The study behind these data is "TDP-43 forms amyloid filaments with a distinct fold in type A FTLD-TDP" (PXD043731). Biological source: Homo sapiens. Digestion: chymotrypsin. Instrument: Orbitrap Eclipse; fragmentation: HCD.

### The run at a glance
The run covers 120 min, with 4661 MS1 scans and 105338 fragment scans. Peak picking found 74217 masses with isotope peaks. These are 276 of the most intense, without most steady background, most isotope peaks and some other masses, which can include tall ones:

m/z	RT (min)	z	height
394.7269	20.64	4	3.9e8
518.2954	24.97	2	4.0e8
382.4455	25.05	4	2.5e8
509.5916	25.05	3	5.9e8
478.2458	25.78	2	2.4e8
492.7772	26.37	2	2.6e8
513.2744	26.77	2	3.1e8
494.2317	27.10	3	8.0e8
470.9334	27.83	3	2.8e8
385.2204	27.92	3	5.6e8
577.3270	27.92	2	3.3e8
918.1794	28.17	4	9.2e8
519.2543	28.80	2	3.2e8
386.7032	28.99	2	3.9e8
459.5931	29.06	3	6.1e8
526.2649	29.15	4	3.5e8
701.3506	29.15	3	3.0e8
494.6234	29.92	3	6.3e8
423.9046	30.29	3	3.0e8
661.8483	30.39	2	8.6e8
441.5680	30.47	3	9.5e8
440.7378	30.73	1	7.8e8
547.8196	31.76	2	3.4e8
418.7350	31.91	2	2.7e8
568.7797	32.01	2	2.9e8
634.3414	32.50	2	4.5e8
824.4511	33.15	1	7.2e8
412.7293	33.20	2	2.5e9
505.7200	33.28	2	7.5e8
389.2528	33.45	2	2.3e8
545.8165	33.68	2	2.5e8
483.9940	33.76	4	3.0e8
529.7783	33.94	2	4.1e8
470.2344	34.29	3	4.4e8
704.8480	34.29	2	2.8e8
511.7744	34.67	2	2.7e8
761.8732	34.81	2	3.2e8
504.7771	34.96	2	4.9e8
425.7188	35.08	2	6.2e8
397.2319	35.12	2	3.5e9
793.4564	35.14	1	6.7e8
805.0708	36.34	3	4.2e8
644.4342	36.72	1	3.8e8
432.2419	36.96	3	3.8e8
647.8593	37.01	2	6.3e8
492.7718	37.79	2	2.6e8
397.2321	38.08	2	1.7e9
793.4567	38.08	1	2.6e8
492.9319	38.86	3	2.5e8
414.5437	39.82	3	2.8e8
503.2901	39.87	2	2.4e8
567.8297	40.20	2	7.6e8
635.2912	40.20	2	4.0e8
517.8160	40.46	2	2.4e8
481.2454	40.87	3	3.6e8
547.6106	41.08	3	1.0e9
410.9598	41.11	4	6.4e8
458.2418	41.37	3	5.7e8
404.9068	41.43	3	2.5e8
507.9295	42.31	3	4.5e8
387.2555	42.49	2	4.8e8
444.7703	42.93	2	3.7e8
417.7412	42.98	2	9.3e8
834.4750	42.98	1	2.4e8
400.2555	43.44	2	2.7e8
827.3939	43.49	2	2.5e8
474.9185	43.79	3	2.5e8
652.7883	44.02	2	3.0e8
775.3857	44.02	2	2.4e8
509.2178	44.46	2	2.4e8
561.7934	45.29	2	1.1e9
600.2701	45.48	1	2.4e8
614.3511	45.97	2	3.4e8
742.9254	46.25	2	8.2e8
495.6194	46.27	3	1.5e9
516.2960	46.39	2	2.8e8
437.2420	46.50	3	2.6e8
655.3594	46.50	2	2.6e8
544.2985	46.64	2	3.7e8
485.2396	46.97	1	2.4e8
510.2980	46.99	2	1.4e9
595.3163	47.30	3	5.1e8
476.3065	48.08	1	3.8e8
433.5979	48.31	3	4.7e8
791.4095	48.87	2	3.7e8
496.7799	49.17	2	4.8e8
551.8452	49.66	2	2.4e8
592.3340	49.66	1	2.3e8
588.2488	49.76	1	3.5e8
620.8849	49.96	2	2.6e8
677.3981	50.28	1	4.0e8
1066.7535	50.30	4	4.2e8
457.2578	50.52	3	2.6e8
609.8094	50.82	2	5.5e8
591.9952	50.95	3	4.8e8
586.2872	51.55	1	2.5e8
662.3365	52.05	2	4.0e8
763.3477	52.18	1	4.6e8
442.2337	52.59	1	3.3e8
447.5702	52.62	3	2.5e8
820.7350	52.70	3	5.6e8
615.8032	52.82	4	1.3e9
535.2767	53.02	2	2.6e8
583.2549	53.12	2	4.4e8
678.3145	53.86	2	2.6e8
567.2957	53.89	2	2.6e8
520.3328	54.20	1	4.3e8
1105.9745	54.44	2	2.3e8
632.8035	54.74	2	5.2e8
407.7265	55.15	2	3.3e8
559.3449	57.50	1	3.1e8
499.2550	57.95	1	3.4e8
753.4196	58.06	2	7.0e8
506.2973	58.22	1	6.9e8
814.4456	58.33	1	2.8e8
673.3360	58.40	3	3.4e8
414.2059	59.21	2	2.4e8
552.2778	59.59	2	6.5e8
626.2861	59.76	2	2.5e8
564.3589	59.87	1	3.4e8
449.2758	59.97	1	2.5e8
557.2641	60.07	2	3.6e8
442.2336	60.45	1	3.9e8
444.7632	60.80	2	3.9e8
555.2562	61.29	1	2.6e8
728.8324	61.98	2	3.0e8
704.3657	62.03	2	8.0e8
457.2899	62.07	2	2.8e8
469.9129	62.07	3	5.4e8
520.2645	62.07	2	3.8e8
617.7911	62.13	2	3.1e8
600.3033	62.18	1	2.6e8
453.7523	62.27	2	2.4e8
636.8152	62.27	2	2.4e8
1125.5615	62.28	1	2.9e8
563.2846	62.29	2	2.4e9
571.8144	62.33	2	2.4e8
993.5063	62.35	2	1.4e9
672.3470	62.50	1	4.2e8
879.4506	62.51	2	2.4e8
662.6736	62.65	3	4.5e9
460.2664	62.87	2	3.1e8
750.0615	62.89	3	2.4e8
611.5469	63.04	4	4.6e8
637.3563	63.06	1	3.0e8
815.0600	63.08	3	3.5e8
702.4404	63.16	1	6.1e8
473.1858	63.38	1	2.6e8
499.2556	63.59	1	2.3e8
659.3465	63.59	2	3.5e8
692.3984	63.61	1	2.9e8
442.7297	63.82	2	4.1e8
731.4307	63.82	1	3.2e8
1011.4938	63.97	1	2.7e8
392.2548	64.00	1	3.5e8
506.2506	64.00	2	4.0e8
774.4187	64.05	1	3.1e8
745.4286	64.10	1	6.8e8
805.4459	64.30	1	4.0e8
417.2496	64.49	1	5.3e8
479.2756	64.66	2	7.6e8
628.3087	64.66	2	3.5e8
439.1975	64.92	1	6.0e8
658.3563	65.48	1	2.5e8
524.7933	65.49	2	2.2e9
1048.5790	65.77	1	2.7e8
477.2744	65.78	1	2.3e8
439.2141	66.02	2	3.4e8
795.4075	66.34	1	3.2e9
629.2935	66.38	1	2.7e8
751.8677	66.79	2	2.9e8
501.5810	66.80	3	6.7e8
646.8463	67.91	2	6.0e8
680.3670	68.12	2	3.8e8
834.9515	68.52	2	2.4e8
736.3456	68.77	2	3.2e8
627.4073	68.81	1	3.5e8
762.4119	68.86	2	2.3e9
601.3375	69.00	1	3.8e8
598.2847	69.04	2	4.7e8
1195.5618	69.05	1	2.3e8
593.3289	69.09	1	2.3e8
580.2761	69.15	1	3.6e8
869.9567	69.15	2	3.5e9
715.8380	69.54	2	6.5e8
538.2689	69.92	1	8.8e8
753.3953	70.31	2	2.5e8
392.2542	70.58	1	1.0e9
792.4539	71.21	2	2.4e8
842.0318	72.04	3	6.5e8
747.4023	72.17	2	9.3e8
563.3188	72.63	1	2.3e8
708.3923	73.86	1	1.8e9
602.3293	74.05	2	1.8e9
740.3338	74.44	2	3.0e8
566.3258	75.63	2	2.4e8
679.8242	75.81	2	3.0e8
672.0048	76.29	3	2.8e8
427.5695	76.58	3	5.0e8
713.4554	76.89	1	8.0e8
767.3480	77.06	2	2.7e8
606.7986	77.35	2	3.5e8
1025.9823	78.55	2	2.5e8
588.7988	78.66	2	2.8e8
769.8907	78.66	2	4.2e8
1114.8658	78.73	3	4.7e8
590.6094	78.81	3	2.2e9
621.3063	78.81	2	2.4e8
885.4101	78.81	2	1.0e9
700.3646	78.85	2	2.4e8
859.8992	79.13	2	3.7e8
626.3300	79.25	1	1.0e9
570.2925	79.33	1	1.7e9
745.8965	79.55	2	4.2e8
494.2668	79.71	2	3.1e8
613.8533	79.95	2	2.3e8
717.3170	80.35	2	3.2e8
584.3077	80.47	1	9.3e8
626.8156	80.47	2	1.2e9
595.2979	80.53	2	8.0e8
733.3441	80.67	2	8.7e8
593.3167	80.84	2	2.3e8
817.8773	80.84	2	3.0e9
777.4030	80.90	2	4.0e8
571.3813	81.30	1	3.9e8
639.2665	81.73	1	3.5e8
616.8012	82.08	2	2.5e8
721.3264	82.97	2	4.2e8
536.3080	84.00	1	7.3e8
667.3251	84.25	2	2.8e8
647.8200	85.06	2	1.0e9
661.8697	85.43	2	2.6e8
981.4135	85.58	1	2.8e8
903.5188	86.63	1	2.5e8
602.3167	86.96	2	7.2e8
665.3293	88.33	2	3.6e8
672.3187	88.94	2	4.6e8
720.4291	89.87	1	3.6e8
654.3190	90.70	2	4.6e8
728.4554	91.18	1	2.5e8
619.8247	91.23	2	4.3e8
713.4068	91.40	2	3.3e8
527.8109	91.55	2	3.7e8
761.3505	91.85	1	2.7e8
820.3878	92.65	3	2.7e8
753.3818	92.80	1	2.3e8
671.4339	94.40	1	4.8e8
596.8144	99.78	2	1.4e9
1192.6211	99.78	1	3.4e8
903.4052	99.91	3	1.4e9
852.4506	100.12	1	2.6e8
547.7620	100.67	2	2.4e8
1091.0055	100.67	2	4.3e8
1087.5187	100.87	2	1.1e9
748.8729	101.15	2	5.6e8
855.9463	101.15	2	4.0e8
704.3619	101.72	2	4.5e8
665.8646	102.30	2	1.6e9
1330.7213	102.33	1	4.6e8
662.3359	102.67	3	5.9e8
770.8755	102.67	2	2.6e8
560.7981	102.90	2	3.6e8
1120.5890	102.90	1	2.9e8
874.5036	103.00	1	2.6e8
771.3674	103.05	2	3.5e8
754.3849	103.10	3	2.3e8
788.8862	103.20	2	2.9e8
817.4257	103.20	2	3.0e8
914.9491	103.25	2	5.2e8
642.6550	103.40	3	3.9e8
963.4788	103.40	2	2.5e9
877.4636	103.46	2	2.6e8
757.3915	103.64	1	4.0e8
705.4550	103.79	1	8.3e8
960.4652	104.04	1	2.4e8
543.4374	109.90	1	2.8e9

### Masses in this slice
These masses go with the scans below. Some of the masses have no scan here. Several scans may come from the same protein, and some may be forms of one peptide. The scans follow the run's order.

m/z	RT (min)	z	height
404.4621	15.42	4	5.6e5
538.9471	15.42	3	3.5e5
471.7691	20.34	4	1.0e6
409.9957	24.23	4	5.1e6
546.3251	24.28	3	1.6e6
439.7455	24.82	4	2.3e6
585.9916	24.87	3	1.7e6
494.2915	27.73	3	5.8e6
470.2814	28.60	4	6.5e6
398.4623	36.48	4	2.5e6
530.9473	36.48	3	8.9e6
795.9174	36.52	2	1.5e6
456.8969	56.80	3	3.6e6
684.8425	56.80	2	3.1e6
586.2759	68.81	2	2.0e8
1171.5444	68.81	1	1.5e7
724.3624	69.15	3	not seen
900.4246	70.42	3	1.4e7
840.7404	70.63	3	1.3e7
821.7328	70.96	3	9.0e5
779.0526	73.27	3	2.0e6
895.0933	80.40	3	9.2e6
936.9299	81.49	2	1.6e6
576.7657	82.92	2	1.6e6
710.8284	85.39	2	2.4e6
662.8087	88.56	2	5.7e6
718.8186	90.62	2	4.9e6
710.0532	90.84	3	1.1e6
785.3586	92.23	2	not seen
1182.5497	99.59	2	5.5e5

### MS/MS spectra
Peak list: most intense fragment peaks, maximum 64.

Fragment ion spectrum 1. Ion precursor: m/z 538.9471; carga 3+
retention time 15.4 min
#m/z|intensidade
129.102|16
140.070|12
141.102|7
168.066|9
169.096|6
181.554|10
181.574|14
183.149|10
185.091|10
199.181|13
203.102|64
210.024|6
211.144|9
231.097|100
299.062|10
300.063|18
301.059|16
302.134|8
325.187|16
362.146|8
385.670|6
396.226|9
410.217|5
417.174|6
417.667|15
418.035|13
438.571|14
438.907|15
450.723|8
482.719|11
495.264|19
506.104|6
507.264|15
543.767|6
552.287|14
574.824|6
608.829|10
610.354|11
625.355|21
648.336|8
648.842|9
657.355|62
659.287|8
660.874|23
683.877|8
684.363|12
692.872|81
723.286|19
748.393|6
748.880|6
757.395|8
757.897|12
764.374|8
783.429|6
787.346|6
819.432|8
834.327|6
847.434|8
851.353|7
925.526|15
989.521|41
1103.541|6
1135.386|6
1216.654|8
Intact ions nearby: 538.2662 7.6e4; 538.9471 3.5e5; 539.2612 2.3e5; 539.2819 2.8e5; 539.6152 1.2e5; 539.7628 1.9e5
Assignments:
764.37,y6
989.52,y8 +PK
495.26,y8^2+
552.29,y9^2+ +N
1216.65,y10 +L
608.83,y10^2+
657.36,y11^2+ +P
438.57,y11^3+
692.87,y12^2+ +A
757.40,y13^2+ +E
231.10,b2 +TE
302.13,b3 +A
925.53,y8-CH4SO
543.77,y9-NH3^2+
625.36,y11-CH4SO^2+
648.84,y11-NH3^2+
660.87,y12-CH4SO^2+
684.36,y12-NH3^2+
748.39,y13-H2O^2+
748.88,y13-NH3^2+
203.10,a2
141.10,internal AP-CO
169.10,internal AP
183.15,internal PL-CO
211.14,internal PL
325.19,internal PLN
396.23,internal APLN
438.91,y11^3+ iso1
757.90,y13^2+ iso1
Interpretation: TEAPLNPKANREKM(+15.99) 95%
From: Actin, cytoplasmic 2 (ACTG1, P63261) (or a close relative)

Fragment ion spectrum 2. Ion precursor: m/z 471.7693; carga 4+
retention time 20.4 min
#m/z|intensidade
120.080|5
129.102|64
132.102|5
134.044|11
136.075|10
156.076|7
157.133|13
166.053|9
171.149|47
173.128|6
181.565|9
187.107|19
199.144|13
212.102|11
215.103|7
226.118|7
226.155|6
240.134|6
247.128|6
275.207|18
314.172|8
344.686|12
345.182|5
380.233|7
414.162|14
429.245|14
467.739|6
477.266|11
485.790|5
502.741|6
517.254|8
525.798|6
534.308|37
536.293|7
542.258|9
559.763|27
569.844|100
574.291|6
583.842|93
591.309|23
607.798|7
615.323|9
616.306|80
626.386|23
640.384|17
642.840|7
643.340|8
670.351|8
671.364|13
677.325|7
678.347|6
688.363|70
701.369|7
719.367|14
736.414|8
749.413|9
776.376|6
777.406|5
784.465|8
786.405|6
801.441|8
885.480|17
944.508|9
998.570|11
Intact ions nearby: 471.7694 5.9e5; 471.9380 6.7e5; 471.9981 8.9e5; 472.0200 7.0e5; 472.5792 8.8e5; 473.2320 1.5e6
Assignments:
275.21,y2 +KK
477.27,y4 +SD
591.31,y5 +N
688.36,y6 +P
344.69,y6^2+
801.44,y7 +L
736.41,y14^2+
199.14,b2 +VV
314.17,b3 +D
129.10,y1-H2O
187.11,y3-NH3^2+
670.35,y6-H2O
171.15,a2
414.16,internal PNSD
542.26,internal PNSDK
Interpretation: VVDVKNGKGSVLPNSDKK 90%
From: Sterol carrier protein 2 (SCP2, P22307)

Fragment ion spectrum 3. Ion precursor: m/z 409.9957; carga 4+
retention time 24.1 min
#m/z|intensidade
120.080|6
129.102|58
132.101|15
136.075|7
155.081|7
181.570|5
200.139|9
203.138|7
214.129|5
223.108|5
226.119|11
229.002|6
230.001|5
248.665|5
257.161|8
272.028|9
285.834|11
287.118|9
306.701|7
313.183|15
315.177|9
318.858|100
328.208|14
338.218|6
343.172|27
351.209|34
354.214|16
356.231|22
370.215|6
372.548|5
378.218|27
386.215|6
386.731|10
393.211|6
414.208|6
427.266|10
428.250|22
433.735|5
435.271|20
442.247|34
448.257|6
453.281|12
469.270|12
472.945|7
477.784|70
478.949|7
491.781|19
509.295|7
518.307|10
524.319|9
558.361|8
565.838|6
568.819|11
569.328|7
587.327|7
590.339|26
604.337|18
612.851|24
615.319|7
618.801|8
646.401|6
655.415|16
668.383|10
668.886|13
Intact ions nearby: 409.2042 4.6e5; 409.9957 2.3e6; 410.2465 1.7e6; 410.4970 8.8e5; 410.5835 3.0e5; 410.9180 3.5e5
Assignments:
132.10,y1 +L
203.14,y2 +A
558.36,y6
655.42,y7 +P
328.21,y7^2+
214.13,b2 +RG
343.17,b3 +E
414.21,b4 +A
378.22,b7^2+ +GKR
442.25,b8^2+ +Q
491.78,b9^2+ +V
568.82,b11^2+ +PG
604.34,b12^2+ +A
668.38,b13^2+ +K
478.95,b14^3+ +V
433.74,b8-NH3^2+
315.18,a3
386.22,a4
226.12,internal PGA
257.16,internal AGK
354.21,internal PGAK
356.23,internal GAKV
453.28,internal PGAKV
524.32,internal PGAKVA
668.89,b13^2+ iso1
Interpretation: RGEAGKRQVPGAKVAL 99%
From: Sterol carrier protein 2 (SCP2, P22307)

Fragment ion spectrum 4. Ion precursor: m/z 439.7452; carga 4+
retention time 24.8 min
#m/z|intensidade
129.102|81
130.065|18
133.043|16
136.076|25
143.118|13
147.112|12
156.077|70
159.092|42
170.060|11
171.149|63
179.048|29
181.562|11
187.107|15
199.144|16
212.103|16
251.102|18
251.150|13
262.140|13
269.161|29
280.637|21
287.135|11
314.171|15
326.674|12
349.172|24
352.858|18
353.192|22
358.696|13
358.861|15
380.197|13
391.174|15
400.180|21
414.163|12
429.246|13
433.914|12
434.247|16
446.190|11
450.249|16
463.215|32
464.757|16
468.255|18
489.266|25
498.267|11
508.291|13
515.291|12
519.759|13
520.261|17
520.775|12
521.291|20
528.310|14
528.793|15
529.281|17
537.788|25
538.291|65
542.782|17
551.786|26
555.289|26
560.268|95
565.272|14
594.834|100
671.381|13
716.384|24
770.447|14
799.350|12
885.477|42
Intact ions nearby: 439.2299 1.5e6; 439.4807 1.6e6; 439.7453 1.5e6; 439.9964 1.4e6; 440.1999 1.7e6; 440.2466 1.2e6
Compared with scan 2, this peptide measures about 128.10 Da lighter. Shared peaks include that scan's b2 and b3. Shifted by that mass, divided by the ion's charge: that scan's y2 to 147.11 (y1 here), y4 to 349.17 (y3 here), y5 to 463.22 (y4 here), y6 to 560.27 (y5 here), y6^2+ to 280.64 (y5^2+ here).
Assignments:
147.11,y1 +K
262.14,y2 +D
349.17,y3 +S
463.22,y4 +N
560.27,y5 +P
280.64,y5^2+
199.14,b2 +VV
314.17,b3 +D
129.10,y1-H2O
446.19,y4-NH3
542.78,y11-NH3^2+
171.15,a2
414.16,internal PNSD
Interpretation: VVDVKNGKGSVLPNSDK 90%
From: Sterol carrier protein 2 (SCP2, P22307)

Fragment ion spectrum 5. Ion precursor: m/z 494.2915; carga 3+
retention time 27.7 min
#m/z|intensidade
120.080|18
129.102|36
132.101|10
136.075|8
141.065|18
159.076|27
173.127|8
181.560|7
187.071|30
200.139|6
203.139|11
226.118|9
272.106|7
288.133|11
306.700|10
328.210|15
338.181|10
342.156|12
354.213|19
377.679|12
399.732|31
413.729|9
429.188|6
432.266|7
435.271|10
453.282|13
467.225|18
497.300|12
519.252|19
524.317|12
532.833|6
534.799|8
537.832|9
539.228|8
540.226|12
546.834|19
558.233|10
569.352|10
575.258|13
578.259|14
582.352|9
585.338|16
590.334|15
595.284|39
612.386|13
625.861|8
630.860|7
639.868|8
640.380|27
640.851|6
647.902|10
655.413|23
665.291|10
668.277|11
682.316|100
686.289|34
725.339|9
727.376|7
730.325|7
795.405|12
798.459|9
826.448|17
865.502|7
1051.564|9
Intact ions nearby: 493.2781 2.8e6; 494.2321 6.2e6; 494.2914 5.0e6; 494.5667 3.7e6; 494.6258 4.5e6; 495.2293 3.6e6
Relative to scan 3, the neutral mass is about 156.10 Da lighter. The peaks in common include that scan's y1, y2, y7 and y7^2+. Shifted by that mass, divided by the ion's charge: scan 3's b3 to 187.07 (b2 here), b9^2+ to 413.73 (b8^2+ here), b13^2+ to 590.33 (b12^2+ here).
Assignments:
132.10,y1 +L
203.14,y2 +A
655.41,y7
328.21,y7^2+
612.39,y12^2+
647.90,y13^2+ +A
432.27,y13^3+
187.07,b2 +GE
727.38,b7
826.45,b8 +V
413.73,b8^2+
1051.56,b11 +PGA
590.33,b12^2+ +K
639.87,b13^2+ +V
865.50,y9-NH3
630.86,b13-H2O^2+
159.08,a2
798.46,a8
226.12,internal PGA
354.21,internal PGAK
453.28,internal PGAKV
524.32,internal PGAKVA
Interpretation: GEAGKRQVPGAKVAL 99%
From: Sterol carrier protein 2 (SCP2, P22307)

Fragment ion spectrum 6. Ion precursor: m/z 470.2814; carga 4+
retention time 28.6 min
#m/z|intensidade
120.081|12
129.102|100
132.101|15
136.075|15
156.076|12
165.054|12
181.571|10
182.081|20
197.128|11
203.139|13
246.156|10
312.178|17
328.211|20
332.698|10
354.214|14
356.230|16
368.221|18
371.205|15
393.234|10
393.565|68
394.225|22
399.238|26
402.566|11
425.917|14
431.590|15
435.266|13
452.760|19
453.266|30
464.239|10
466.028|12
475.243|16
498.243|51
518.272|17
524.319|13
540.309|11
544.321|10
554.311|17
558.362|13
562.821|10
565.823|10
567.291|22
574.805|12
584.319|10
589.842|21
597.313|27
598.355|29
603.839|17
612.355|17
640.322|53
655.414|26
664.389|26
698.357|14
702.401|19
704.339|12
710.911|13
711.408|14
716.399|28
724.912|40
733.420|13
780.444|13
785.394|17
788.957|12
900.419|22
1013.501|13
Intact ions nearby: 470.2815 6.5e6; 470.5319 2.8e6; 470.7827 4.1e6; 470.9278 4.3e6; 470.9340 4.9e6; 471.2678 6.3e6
Compared with scan 3, this peptide measures about 241.14 Da heavier. Recurring here: scan 3's y1, y2, y6, y7 and y7^2+. Shifted by that mass, divided by the ion's charge: scan 3's b3 to 584.32 (b5 here), b8^2+ to 562.82 (b10^2+ here), b9^2+ to 612.36 (b11^2+ here), b12^2+ to 724.91 (b14^2+ here), b13^2+ to 788.96 (b15^2+ here).
Assignments:
132.10,y1 +L
203.14,y2 +A
558.36,y6
655.41,y7 +P
328.21,y7^2+
584.32,b5
562.82,b10^2+
612.36,b11^2+ +V
724.91,b14^2+ +PGA
788.96,b15^2+ +K
567.29,b5-NH3
554.31,b10-NH3^2+
603.84,b11-NH3^2+
716.40,b14-NH3^2+
780.44,b15-NH3^2+
466.03,precursor-NH3^4+
354.21,internal PGAK
356.23,internal GAKV
524.32,internal PGAKVA
Interpretation: QLRGEAGKRQVPGAKVAL 90%
From: Sterol carrier protein 2 (SCP2, P22307)

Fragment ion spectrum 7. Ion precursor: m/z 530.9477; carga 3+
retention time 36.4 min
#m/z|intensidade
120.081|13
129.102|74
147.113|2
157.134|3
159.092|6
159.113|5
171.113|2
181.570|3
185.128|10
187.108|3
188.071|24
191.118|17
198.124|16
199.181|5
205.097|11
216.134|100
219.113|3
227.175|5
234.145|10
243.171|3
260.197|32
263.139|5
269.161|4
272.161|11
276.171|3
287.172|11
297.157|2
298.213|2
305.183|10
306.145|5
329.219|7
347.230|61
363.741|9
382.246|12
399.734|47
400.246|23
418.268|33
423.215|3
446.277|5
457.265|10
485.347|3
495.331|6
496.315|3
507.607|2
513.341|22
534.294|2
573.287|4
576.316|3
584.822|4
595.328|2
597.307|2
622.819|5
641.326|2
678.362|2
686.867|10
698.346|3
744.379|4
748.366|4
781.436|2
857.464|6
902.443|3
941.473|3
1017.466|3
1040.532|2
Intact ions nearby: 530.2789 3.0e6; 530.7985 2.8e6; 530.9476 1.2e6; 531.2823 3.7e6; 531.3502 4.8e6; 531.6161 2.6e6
Assignments:
205.10,y1 +W
306.15,y2 +T
748.37,y7
423.22,y8^2+ +P
902.44,y9 +G
1017.47,y10 +D
573.29,y11^2+ +K
622.82,y12^2+ +V
686.87,y13^2+ +K
219.11,b2 +AF
446.28,b4 +KV
191.12,a2
120.08,imm. F
159.09,imm. W
Interpretation: AFKVKDGPGGKEATW 90%
From: Sterol carrier protein 2 (SCP2, P22307)

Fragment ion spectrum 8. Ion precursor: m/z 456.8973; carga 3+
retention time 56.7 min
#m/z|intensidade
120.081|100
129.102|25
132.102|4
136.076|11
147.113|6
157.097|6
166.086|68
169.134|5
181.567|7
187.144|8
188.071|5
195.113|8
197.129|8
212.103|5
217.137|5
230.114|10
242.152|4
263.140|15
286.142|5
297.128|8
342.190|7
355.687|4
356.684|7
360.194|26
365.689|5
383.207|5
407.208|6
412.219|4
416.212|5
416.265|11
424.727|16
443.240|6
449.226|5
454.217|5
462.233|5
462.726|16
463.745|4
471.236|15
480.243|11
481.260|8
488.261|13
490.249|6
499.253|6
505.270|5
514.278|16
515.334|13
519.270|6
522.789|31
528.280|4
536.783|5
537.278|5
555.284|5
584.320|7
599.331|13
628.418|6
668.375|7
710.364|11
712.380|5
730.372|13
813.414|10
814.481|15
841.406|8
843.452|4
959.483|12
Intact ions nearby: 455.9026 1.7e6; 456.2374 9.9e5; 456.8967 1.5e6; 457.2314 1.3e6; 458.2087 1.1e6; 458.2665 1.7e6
Assignments:
166.09,y1 +F
297.13,y2 +M
342.19,b3 +ANR
471.24,b4 +E
599.33,b5 +K
730.37,b6 +M
365.69,b6^2+
416.21,b7^2+ +T
959.48,b8 +Q
480.24,b8^2+
536.78,b9^2+ +I
356.68,b6-H2O^2+
813.41,b7-H2O
407.21,b7-H2O^2+
443.24,a4
212.10,internal TQ-H2O
230.11,internal TQ
242.15,internal QI
120.08,imm. F
Interpretation: ANREKMTQIMF 99%
From: Actin, cytoplasmic 2 (ACTG1, P63261) (or a close relative)

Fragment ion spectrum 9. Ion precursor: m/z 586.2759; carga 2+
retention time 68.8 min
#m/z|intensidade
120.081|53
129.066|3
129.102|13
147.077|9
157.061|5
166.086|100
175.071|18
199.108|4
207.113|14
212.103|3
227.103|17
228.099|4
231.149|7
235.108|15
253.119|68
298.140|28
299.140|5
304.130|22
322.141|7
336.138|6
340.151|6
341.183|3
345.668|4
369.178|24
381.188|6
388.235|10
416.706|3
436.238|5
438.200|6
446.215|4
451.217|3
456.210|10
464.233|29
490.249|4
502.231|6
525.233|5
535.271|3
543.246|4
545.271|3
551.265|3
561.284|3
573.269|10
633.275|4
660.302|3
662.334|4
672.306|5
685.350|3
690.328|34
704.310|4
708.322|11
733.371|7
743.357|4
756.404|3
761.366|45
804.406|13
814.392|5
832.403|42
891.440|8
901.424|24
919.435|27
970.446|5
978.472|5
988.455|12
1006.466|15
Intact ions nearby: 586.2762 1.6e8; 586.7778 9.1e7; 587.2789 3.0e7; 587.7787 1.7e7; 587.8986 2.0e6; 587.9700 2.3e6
Assignments:
166.09,y1 +F
253.12,y2 +S
340.15,y3 +S
708.32,y7
464.23,b4
561.28,b5 +P
690.33,b6 +E
345.67,b6^2+
761.37,b7 +A
381.19,b7^2+
832.40,b8 +A
416.71,b8^2+
919.44,b9 +S
1006.47,b10 +S
235.11,y2-H2O
322.14,y3-H2O
743.36,b7-H2O
814.39,b8-H2O
901.42,b9-H2O
451.22,b9-H2O^2+
988.46,b10-H2O
436.24,a4
662.33,a6
733.37,a7
804.41,a8
891.44,a9
978.47,a10
147.08,internal SS-CO
157.06,internal SS-H2O
175.07,internal SS
199.11,internal PE-CO
227.10,internal PE
298.14,internal PEA
336.14,internal MGF
369.18,internal PEAA
456.21,internal PEAAS
120.08,imm. F
Interpretation: KMGFPEAASSF 99%
From: Sterol carrier protein 2 (SCP2, P22307)

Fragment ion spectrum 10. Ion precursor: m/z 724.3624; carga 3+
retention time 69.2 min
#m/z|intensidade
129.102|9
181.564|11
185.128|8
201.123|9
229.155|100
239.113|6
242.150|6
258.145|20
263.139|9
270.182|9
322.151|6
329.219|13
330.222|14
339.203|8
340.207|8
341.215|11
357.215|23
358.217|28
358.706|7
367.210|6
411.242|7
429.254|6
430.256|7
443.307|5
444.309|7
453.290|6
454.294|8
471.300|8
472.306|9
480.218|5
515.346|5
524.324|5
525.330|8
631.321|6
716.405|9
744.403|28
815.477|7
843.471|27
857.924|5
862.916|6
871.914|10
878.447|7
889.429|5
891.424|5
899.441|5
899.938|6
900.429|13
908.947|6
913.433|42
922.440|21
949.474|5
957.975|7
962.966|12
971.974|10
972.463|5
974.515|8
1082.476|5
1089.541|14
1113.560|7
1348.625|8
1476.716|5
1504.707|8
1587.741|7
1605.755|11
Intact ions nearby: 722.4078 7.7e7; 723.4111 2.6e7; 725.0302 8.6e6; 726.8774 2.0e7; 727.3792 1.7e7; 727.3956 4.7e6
Assignments:
229.16,y2 +PI
631.32,b7
744.40,b8 +I
843.47,b9 +V
974.52,b10 +M
1089.54,b11 +D
1348.63,b14 +SGD
1504.71,b16 +GV
1605.76,b17 +T
871.91,b18^2+ +H
922.44,b19^2+ +T
971.97,b20^2+ +V
1587.74,b17-H2O
862.92,b18-H2O^2+
913.43,b19-H2O^2+
962.97,b20-H2O^2+
716.41,a8
815.48,a9
1476.72,a16
201.12,internal VT
258.15,internal GVT
270.18,internal GIV
Interpretation: ASGRTTGIVMDSGDGVTHTVPI 99%
From: Actin, cytoplasmic 2 (ACTG1, P63261) (or a close relative)

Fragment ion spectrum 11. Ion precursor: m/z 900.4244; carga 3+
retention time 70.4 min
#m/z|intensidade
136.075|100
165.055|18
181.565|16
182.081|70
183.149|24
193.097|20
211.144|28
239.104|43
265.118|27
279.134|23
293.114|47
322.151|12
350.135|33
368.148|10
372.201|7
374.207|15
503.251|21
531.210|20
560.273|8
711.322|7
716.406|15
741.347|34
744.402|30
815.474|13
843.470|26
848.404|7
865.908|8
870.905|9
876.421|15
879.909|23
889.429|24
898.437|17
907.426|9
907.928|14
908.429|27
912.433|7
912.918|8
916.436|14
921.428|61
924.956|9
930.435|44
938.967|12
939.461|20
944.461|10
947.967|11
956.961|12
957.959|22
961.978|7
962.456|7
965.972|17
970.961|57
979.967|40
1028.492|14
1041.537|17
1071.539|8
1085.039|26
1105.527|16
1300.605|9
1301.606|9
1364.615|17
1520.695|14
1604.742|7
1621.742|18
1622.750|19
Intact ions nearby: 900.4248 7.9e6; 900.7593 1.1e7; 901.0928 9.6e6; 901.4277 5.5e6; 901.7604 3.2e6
Assignments:
182.08,y1 +Y
239.10,y2 +G
368.15,y3 +E
531.21,y4 +Y
741.35,y6 +PI
372.20,b4
744.40,b8
843.47,b9 +V
1105.53,b11 +M(+15.99)D
1364.62,b14 +SGD
711.32,b15^2+ +G
1520.70,b16 +V
1621.74,b17 +T
879.91,b18^2+ +H
930.44,b19^2+ +T
979.97,b20^2+ +V
1028.49,b21^2+ +P
1085.04,b22^2+ +I
350.14,y3-H2O
1041.54,b11-CH4SO
870.91,b18-H2O^2+
921.43,b19-H2O^2+
970.96,b20-H2O^2+
716.41,a8
815.47,a9
183.15,internal PI-CO
211.14,internal PI
265.12,internal YE-CO
293.11,internal YE
374.21,internal PIY
503.25,internal PIYE
560.27,internal PIYEG
136.08,imm. Y
1622.75,b17 iso1
Interpretation: ASGRTTGIVM(+15.99)DSGDGVTHTVPIYEGY 99%
From: Actin, cytoplasmic 2 (ACTG1, P63261) (or a close relative)

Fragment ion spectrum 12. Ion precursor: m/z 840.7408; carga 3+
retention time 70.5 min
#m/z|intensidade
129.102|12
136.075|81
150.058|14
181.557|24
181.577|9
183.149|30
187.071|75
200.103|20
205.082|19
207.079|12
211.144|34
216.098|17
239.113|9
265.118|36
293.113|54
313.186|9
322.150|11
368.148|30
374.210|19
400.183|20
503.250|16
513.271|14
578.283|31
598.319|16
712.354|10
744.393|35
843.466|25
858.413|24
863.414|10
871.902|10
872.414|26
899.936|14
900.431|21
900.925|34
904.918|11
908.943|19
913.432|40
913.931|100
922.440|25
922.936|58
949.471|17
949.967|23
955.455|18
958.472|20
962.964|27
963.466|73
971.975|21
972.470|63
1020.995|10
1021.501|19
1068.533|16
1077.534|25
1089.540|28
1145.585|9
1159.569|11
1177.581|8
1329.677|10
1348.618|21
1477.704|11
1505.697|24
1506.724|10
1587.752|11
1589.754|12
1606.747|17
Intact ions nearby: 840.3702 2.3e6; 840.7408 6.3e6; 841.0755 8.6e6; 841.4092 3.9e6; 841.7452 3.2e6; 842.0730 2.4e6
Compared with scan 10, this peptide measures about 349.14 Da heavier. Recurring here: that scan's b8, b9, b11, b14, b18^2+, b19^2+ and b20^2+. Shifted by that mass: scan 10's y2 to 578.28 (y5 here).
Assignments:
205.08,y2 +EG
368.15,y3 +Y
578.28,y5 +PI
216.10,b3 +ASG
744.39,b8
843.47,b9 +V
1089.54,b11 +MD
1348.62,b14 +SGD
871.90,b18^2+
922.44,b19^2+ +T
971.98,b20^2+ +V
187.07,y2-H2O
1587.75,b17-H2O
863.41,b18-NH3^2+
913.43,b19-H2O^2+
913.93,b19-NH3^2+
962.96,b20-H2O^2+
963.47,b20-NH3^2+
1068.53,b22-NH3^2+
183.15,internal PI-CO
211.14,internal PI
239.11,internal TH
265.12,internal YE-CO
293.11,internal YE
374.21,internal PIY
503.25,internal PIYE
136.08,imm. Y
Interpretation: ASGRTTGIVMDSGDGVTHTVPIYEG 90%
From: Actin, cytoplasmic 2 (ACTG1, P63261) (or a close relative)

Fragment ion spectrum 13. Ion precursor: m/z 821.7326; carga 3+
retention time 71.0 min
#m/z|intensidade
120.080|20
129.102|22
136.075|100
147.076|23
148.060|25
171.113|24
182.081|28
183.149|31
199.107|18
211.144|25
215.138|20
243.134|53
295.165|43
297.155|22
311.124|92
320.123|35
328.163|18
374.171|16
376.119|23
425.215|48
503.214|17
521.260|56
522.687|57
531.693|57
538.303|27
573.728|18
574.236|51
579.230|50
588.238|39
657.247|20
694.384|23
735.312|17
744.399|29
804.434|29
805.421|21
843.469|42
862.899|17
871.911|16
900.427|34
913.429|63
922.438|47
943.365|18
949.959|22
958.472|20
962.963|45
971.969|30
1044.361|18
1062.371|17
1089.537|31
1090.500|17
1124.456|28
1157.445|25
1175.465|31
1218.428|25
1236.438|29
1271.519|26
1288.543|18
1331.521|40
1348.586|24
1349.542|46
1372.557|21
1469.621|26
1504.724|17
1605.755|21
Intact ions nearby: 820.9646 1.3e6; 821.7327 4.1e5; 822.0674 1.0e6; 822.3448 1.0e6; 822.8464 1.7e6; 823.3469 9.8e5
Relative to scan 12, this peptide measures about 57.02 Da lighter. The peaks in common include that scan's b8, b9, b11, b18^2+, b19^2+ and b20^2+. Shifted by that mass: that scan's y2 to 148.06 (y1 here), y3 to 311.12 (y2 here), y5 to 521.26 (y4 here).
Assignments:
148.06,y1 +E
311.12,y2 +Y
521.26,y4 +PI
744.40,b8
843.47,b9 +V
1089.54,b11 +MD
1605.76,b17
871.91,b18^2+ +H
922.44,b19^2+ +T
971.97,b20^2+ +V
862.90,b18-H2O^2+
913.43,b19-H2O^2+
962.96,b20-H2O^2+
136.08,imm. Y
Interpretation: ASGRTTGIVMDSGDGVTHTVPIYE 90%
From: Actin, cytoplasmic 2 (ACTG1, P63261) (or a close relative)

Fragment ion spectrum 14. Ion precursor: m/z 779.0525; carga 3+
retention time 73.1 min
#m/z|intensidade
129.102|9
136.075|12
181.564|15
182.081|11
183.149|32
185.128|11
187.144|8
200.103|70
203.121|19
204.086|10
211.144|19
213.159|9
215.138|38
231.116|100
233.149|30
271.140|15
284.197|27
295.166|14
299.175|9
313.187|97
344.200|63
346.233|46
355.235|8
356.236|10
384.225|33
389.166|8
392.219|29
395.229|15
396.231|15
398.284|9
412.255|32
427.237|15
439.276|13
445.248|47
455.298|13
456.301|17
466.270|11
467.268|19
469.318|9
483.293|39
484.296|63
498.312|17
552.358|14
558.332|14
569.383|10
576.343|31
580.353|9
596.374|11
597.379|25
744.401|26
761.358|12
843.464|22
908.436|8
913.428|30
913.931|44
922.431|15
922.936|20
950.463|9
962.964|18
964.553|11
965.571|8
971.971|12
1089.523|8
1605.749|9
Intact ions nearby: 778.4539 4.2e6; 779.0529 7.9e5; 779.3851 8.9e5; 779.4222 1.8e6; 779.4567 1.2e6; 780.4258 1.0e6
Assignments:
182.08,y1 +Y
295.17,y2 +I
392.22,y3 +P
744.40,b8
843.46,b9 +V
1089.52,b11 +MD
1605.75,b17
922.43,b19^2+ +HT
971.97,b20^2+ +V
913.43,b19-H2O^2+
913.93,b19-NH3^2+
962.96,b20-H2O^2+
136.08,imm. Y
922.94,b19^2+ iso1
Interpretation: ASGRTTGIVMDSGDGVTHTVPIY as its M+1 isotope 90%
From: Actin, cytoplasmic 2 (ACTG1, P63261) (or a close relative)

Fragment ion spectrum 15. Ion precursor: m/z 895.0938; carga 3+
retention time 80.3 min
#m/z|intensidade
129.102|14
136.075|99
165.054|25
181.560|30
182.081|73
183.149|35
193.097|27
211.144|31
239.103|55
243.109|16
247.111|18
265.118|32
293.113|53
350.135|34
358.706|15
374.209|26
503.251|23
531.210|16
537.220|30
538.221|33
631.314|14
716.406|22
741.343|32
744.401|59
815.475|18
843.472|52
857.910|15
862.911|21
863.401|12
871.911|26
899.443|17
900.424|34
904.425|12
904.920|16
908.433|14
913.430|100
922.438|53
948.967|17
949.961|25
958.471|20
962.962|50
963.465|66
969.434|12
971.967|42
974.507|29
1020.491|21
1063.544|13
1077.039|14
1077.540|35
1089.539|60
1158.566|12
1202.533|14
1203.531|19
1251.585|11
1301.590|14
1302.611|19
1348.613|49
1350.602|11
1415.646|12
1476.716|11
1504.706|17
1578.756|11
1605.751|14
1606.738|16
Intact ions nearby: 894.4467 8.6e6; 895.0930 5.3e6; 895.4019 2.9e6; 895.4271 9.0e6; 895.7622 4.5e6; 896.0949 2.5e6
Compared with scan 11, the neutral mass is about 15.99 Da lighter. Recurring here: scan 11's b8, b9, y1, y2, y4 and y6. Shifted by that mass, divided by the ion's charge: that scan's b11 to 1089.54, b14 to 1348.61, b16 to 1504.71, b17 to 1605.75, b18^2+ to 871.91.
Assignments:
182.08,y1 +Y
239.10,y2 +G
531.21,y4 +YE
741.34,y6 +PI
631.31,b7
744.40,b8 +I
843.47,b9 +V
974.51,b10 +M
1089.54,b11 +D
1348.61,b14 +SGD
1504.71,b16 +GV
1605.75,b17 +T
871.91,b18^2+ +H
922.44,b19^2+ +T
971.97,b20^2+ +V
1020.49,b21^2+ +P
1077.04,b22^2+ +I
1158.57,b23^2+ +Y
1251.59,b25^2+ +EG
350.14,y3-H2O
862.91,b18-H2O^2+
863.40,b18-NH3^2+
913.43,b19-H2O^2+
962.96,b20-H2O^2+
963.47,b20-NH3^2+
716.41,a8
815.48,a9
1476.72,a16
183.15,internal PI-CO
211.14,internal PI
265.12,internal YE-CO
293.11,internal YE
374.21,internal PIY
503.25,internal PIYE
136.08,imm. Y
1077.54,b22^2+ iso1
Interpretation: ASGRTTGIVMDSGDGVTHTVPIYEGY 99%
From: Actin, cytoplasmic 2 (ACTG1, P63261) (or a close relative)

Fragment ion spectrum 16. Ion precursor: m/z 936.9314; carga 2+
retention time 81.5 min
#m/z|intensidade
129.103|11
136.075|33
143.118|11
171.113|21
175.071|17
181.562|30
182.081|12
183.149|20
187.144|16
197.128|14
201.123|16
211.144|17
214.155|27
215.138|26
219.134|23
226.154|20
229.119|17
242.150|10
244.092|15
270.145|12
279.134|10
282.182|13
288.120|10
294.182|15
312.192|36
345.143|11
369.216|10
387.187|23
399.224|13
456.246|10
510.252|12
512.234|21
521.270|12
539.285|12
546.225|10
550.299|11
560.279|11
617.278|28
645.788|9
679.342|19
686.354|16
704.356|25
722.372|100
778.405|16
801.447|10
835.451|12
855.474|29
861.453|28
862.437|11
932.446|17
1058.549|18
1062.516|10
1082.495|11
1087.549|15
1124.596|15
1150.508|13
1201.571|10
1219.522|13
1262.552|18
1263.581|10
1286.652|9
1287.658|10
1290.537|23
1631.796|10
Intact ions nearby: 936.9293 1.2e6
Assignments:
219.13,y2 +SL
171.11,b2 +VA
399.22,b4 +LD
1150.51,b10
201.12,y2-H2O
143.12,a2
Interpretation: VALDFEQEM(+15.99)ATAASSSSL 90%
From: Actin, cytoplasmic 2 (ACTG1, P63261) (or a close relative)

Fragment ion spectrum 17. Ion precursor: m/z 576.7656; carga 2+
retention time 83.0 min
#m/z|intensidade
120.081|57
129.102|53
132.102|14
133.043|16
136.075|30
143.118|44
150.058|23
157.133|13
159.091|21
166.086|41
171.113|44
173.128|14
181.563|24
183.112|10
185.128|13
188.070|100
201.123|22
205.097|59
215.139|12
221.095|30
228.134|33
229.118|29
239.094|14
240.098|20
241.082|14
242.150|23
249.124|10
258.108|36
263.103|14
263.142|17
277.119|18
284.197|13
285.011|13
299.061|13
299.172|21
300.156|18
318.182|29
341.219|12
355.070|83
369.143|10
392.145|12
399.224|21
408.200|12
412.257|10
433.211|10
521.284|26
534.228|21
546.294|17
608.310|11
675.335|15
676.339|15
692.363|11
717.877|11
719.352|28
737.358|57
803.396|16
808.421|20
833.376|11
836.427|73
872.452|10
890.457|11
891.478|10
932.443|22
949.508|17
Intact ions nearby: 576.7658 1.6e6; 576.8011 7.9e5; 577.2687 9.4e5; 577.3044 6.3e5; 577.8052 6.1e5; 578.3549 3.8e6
Assignments:
221.10,y2 +MA
171.11,b2 +VA
284.20,b3 +L
399.22,b4 +D
546.29,b5 +F
675.34,b6 +E
803.40,b7 +Q
932.44,b8 +E
143.12,a2
120.08,imm. F
Interpretation: VALDFEQEMA 95%
From: Actin, cytoplasmic 2 (ACTG1, P63261) (or a close relative)

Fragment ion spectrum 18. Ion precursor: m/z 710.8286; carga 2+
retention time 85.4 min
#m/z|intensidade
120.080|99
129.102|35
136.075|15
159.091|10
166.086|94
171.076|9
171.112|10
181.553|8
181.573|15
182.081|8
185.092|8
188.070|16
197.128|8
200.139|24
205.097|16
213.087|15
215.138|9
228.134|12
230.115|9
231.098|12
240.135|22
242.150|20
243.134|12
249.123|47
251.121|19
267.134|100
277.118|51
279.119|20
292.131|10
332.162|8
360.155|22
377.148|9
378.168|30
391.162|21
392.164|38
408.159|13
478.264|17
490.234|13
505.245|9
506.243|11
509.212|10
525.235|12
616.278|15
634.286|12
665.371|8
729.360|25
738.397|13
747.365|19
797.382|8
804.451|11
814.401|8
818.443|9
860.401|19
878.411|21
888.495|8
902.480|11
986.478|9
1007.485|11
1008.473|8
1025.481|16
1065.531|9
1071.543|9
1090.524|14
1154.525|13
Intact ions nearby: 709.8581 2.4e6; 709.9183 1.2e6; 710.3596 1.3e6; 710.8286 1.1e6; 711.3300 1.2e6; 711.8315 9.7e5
Assignments:
166.09,y1 +F
267.13,y2 +T
634.29,b5
747.37,b6 +I
878.41,b7 +M
1025.48,b8 +F
1154.53,b9 +E
249.12,y2-H2O
378.17,y3-H2O
525.24,y4-H2O
240.14,b2-H2O
616.28,b5-H2O
729.36,b6-H2O
860.40,b7-H2O
1090.52,b9-CH4SO
213.09,internal ET-H2O
230.12,internal TQ
231.10,internal ET
242.15,internal QI
251.12,internal MF-CO
277.12,internal FE
279.12,internal MF
377.15,internal M(+15.99)TQ
408.16,internal MFE
490.23,internal M(+15.99)TQI
505.25,internal KM(+15.99)TQ
120.08,imm. F
Interpretation: EKM(+15.99)TQIMFETF 99%
From: Actin, cytoplasmic 2 (ACTG1, P63261) (or a close relative)

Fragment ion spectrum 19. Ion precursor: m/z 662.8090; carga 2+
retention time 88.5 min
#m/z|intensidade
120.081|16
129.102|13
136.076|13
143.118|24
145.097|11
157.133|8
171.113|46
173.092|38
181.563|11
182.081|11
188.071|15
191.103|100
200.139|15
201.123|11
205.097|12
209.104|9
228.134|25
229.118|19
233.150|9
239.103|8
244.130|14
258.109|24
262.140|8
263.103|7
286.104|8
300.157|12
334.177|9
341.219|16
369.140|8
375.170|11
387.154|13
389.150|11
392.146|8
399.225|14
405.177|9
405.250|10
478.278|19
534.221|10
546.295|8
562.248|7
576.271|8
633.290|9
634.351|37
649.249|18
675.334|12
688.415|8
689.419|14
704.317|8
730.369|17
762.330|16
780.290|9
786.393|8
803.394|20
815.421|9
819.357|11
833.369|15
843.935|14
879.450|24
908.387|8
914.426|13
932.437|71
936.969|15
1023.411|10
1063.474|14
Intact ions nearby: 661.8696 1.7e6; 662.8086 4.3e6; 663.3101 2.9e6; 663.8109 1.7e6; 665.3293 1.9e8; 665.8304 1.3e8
Against scan 17, the neutral mass is about 172.09 Da heavier. The peaks in common include that scan's b2, b4, b5, b6, b7 and b8.
Assignments:
191.10,y2 +TA
262.14,y3 +A
171.11,b2 +VA
399.23,b4 +LD
546.30,b5 +F
675.33,b6 +E
803.39,b7 +Q
932.44,b8 +E
1063.47,b9 +M
173.09,y2-H2O
244.13,y3-H2O
375.17,y4-H2O
908.39,y8-H2O
1023.41,y9-H2O
914.43,b8-H2O
143.12,a2
201.12,internal LD-CO
229.12,internal LD
258.11,internal EQ
263.10,internal DF
300.16,internal ALD
369.14,internal EQE-H2O
387.15,internal EQE
389.15,internal QEM
392.15,internal DFE
405.18,internal FEQ
534.22,internal FEQE
120.08,imm. F
Interpretation: VALDFEQEMATA 99%
From: Actin, cytoplasmic 2 (ACTG1, P63261) (or a close relative)

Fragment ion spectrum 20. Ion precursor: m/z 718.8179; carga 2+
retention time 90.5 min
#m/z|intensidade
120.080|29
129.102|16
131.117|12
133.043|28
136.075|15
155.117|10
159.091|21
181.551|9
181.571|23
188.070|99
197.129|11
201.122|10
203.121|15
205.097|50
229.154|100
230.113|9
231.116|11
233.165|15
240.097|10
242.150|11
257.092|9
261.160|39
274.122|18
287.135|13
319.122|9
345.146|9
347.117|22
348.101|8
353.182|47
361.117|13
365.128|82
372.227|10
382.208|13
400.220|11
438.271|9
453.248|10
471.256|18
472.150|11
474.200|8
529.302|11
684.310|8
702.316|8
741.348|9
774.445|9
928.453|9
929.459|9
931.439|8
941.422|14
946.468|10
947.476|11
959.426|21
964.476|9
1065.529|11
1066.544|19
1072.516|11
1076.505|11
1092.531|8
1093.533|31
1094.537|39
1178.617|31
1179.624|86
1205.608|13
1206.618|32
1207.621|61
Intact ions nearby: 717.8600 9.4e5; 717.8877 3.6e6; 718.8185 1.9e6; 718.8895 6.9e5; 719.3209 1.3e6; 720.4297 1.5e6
Assignments:
205.10,y1 +W
365.13,y2 +C(+57.02)
230.11,b3 +GAT
287.14,b4 +G
400.22,b5 +L
471.26,b6 +A
959.43,b10
1072.52,b11 +L
347.12,y2-H2O
382.21,b5-H2O
453.25,b6-H2O
941.42,b10-H2O
372.23,a5
242.15,internal GLA
361.12,internal C(+57.02)AE
474.20,internal C(+57.02)AEL
133.04,imm. C(cam)
159.09,imm. W
Interpretation: GATGLAQC(+57.02)AELC(+57.02)W 99%
From: Sterol carrier protein 2 (SCP2, P22307)

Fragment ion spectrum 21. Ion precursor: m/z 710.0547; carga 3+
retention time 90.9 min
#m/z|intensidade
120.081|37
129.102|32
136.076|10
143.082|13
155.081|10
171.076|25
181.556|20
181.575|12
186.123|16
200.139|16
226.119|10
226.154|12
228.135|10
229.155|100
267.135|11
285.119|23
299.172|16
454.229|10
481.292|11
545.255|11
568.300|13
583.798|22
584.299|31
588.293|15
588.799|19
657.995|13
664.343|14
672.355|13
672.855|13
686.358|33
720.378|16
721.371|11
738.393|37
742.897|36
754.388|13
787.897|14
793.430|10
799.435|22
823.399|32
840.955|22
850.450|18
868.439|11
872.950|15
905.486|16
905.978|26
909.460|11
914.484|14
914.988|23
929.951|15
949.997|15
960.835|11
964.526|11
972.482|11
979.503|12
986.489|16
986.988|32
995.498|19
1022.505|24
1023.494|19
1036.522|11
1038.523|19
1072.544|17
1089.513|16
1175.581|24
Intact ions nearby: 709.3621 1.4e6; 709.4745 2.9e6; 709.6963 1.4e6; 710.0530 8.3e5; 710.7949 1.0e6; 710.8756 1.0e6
Assignments:
229.16,y2 +PL
1038.52,b9
1175.58,b10 +H
588.29,b10^2+
686.36,b12^2+ +PV
742.90,b13^2+ +L
799.44,b14^2+ +L
914.48,b16^2+ +TE
950.00,b17^2+ +A
840.96,b15-H2O^2+
905.49,b16-H2O^2+
905.98,b16-NH3^2+
588.80,b10^2+ iso1
914.99,b16^2+ iso1
Interpretation: NELRVAPEEHPVLLTEAPL as its M+1 isotope 90%
From: Actin, cytoplasmic 2 (ACTG1, P63261) (or a close relative)

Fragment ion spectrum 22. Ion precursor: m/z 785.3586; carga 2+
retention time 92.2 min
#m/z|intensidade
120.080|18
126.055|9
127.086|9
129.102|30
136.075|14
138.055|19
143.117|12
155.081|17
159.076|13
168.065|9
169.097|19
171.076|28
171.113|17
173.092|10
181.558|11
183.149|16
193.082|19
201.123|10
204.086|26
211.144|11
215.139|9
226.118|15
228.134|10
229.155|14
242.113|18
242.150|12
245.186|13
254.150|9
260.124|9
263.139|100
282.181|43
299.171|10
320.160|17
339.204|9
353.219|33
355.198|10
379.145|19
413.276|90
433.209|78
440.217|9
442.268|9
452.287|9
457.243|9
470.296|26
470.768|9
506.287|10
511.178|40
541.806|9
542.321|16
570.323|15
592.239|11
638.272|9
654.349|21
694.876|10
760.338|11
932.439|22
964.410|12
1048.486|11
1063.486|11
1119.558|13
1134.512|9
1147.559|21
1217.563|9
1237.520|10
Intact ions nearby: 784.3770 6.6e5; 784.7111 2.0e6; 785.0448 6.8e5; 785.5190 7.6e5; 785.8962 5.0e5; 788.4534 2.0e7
Against scan 19, the neutral mass is about 245.10 Da heavier. Recurring here: that scan's b2, b8 and b9.
Assignments:
193.08,y2 +SS
638.27,y7
171.11,b2 +VA
932.44,b8
1063.49,b9 +M
1134.51,b10 +A
1217.56,b11-H2O
143.12,a2
120.08,imm. F
Interpretation: VALDFEQEMATAASS 75%; or none of these 25%
From: Actin, cytoplasmic 2 (ACTG1, P63261) (or a close relative), if the peptide is right

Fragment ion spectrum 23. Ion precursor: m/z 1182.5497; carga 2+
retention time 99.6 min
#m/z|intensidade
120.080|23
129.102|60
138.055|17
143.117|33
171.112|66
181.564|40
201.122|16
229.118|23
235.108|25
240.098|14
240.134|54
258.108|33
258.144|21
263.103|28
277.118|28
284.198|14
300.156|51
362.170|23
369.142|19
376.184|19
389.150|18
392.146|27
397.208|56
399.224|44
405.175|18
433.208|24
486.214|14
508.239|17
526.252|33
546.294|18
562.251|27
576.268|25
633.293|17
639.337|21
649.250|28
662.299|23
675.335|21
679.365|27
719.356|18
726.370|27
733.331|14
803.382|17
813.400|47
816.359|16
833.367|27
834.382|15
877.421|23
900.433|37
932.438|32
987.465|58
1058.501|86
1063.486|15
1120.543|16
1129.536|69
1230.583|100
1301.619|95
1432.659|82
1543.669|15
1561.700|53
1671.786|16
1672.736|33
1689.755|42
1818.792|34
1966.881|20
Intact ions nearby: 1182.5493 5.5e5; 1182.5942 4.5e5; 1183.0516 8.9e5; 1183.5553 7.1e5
Compared with scan 19, the neutral mass is about 1039.48 Da heavier. The peaks in common include that scan's b2, b4, b5, b6, b7, b8 and b9. Moved by the same mass: that scan's y2 to 1230.58 (y12 here), y3 to 1301.62 (y13 here).
Assignments:
397.21,y3 +KSY
526.25,y4 +E
639.34,y5 +L
726.37,y6 +S
813.40,y7 +S
900.43,y8 +S
987.47,y9 +S
1058.50,y10 +A
1129.54,y11 +A
1230.58,y12 +T
1301.62,y13 +A
1432.66,y14 +M
1561.70,y15 +E
1689.76,y16 +Q
1818.79,y17 +E
171.11,b2 +VA
284.20,b3 +L
399.22,b4 +D
546.29,b5 +F
675.34,b6 +E
803.38,b7 +Q
932.44,b8 +E
1063.49,b9 +M
508.24,y4-H2O
1672.74,y16-NH3
143.12,a2
201.12,internal SL
229.12,internal LD
235.11,internal DF-CO
240.10,internal EQ-H2O
240.13,internal EK-H2O
258.11,internal EQ
258.14,internal EK
263.10,internal DF
277.12,internal FE
300.16,internal ALD
389.15,internal QEM
392.15,internal DFE
405.18,internal FEQ
120.08,imm. F
Interpretation: VALDFEQEMATAASSSSLEKSY 99%
From: Actin, cytoplasmic 2 (ACTG1, P63261) (or a close relative)

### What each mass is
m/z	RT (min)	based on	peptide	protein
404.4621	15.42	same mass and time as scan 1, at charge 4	TEAPLNPKANREKM(+15.99)	ACTG1 (or a close relative)
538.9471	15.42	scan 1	TEAPLNPKANREKM(+15.99)	ACTG1 (or a close relative)
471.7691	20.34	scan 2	VVDVKNGKGSVLPNSDKK	SCP2
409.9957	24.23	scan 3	RGEAGKRQVPGAKVAL	SCP2
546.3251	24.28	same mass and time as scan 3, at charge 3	RGEAGKRQVPGAKVAL	SCP2
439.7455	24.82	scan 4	VVDVKNGKGSVLPNSDK	SCP2
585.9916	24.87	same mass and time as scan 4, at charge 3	VVDVKNGKGSVLPNSDK	SCP2
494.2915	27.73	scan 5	GEAGKRQVPGAKVAL	SCP2
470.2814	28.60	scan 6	QLRGEAGKRQVPGAKVAL	SCP2
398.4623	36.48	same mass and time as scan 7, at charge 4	AFKVKDGPGGKEATW	SCP2
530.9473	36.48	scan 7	AFKVKDGPGGKEATW	SCP2
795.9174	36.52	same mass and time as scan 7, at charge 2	AFKVKDGPGGKEATW	SCP2
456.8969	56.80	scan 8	ANREKMTQIMF	ACTG1 (or a close relative)
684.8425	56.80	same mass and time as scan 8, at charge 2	ANREKMTQIMF	ACTG1 (or a close relative)
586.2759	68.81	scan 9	KMGFPEAASSF	SCP2
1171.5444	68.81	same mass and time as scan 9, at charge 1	KMGFPEAASSF	SCP2
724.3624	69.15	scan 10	ASGRTTGIVMDSGDGVTHTVPI	ACTG1 (or a close relative)
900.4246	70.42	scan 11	ASGRTTGIVM(+15.99)DSGDGVTHTVPIYEGY	ACTG1 (or a close relative)
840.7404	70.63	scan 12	ASGRTTGIVMDSGDGVTHTVPIYEG	ACTG1 (or a close relative)
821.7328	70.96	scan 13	ASGRTTGIVMDSGDGVTHTVPIYE	ACTG1 (or a close relative)
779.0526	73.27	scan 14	ASGRTTGIVMDSGDGVTHTVPIY as its M+1 isotope	ACTG1 (or a close relative)
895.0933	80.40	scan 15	ASGRTTGIVMDSGDGVTHTVPIYEGY	ACTG1 (or a close relative)
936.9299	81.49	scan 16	VALDFEQEM(+15.99)ATAASSSSL	ACTG1 (or a close relative)
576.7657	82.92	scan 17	VALDFEQEMA	ACTG1 (or a close relative)
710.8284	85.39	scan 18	EKM(+15.99)TQIMFETF	ACTG1 (or a close relative)
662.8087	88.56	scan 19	VALDFEQEMATA	ACTG1 (or a close relative)
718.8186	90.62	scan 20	GATGLAQC(+57.02)AELC(+57.02)W	SCP2
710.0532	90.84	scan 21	NELRVAPEEHPVLLTEAPL as its M+1 isotope	ACTG1 (or a close relative)
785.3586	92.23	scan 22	VALDFEQEMATAASS (uncertain)	ACTG1 (or a close relative), if the peptide is right
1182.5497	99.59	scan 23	VALDFEQEMATAASSSSLEKSY	ACTG1 (or a close relative)

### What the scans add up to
- Scans 1, 8, 10, 11, 12, 13, 14, 15, 16, 17, 18, 19, 21 and 23: 13 peptides of Actin, cytoplasmic 2 (ACTG1, P63261). These scans cover residues 92-127, 144-169 and 219-240 of its 375 residues. Each could also come from a close relative. Scan 22 may belong here too.
- Scans 2, 3, 4, 5, 6, 7, 9 and 20: 8 peptides of Sterol carrier protein 2 (SCP2, P22307). These scans cover residues 358-388, 404-414 and 460-492 of its 547 residues.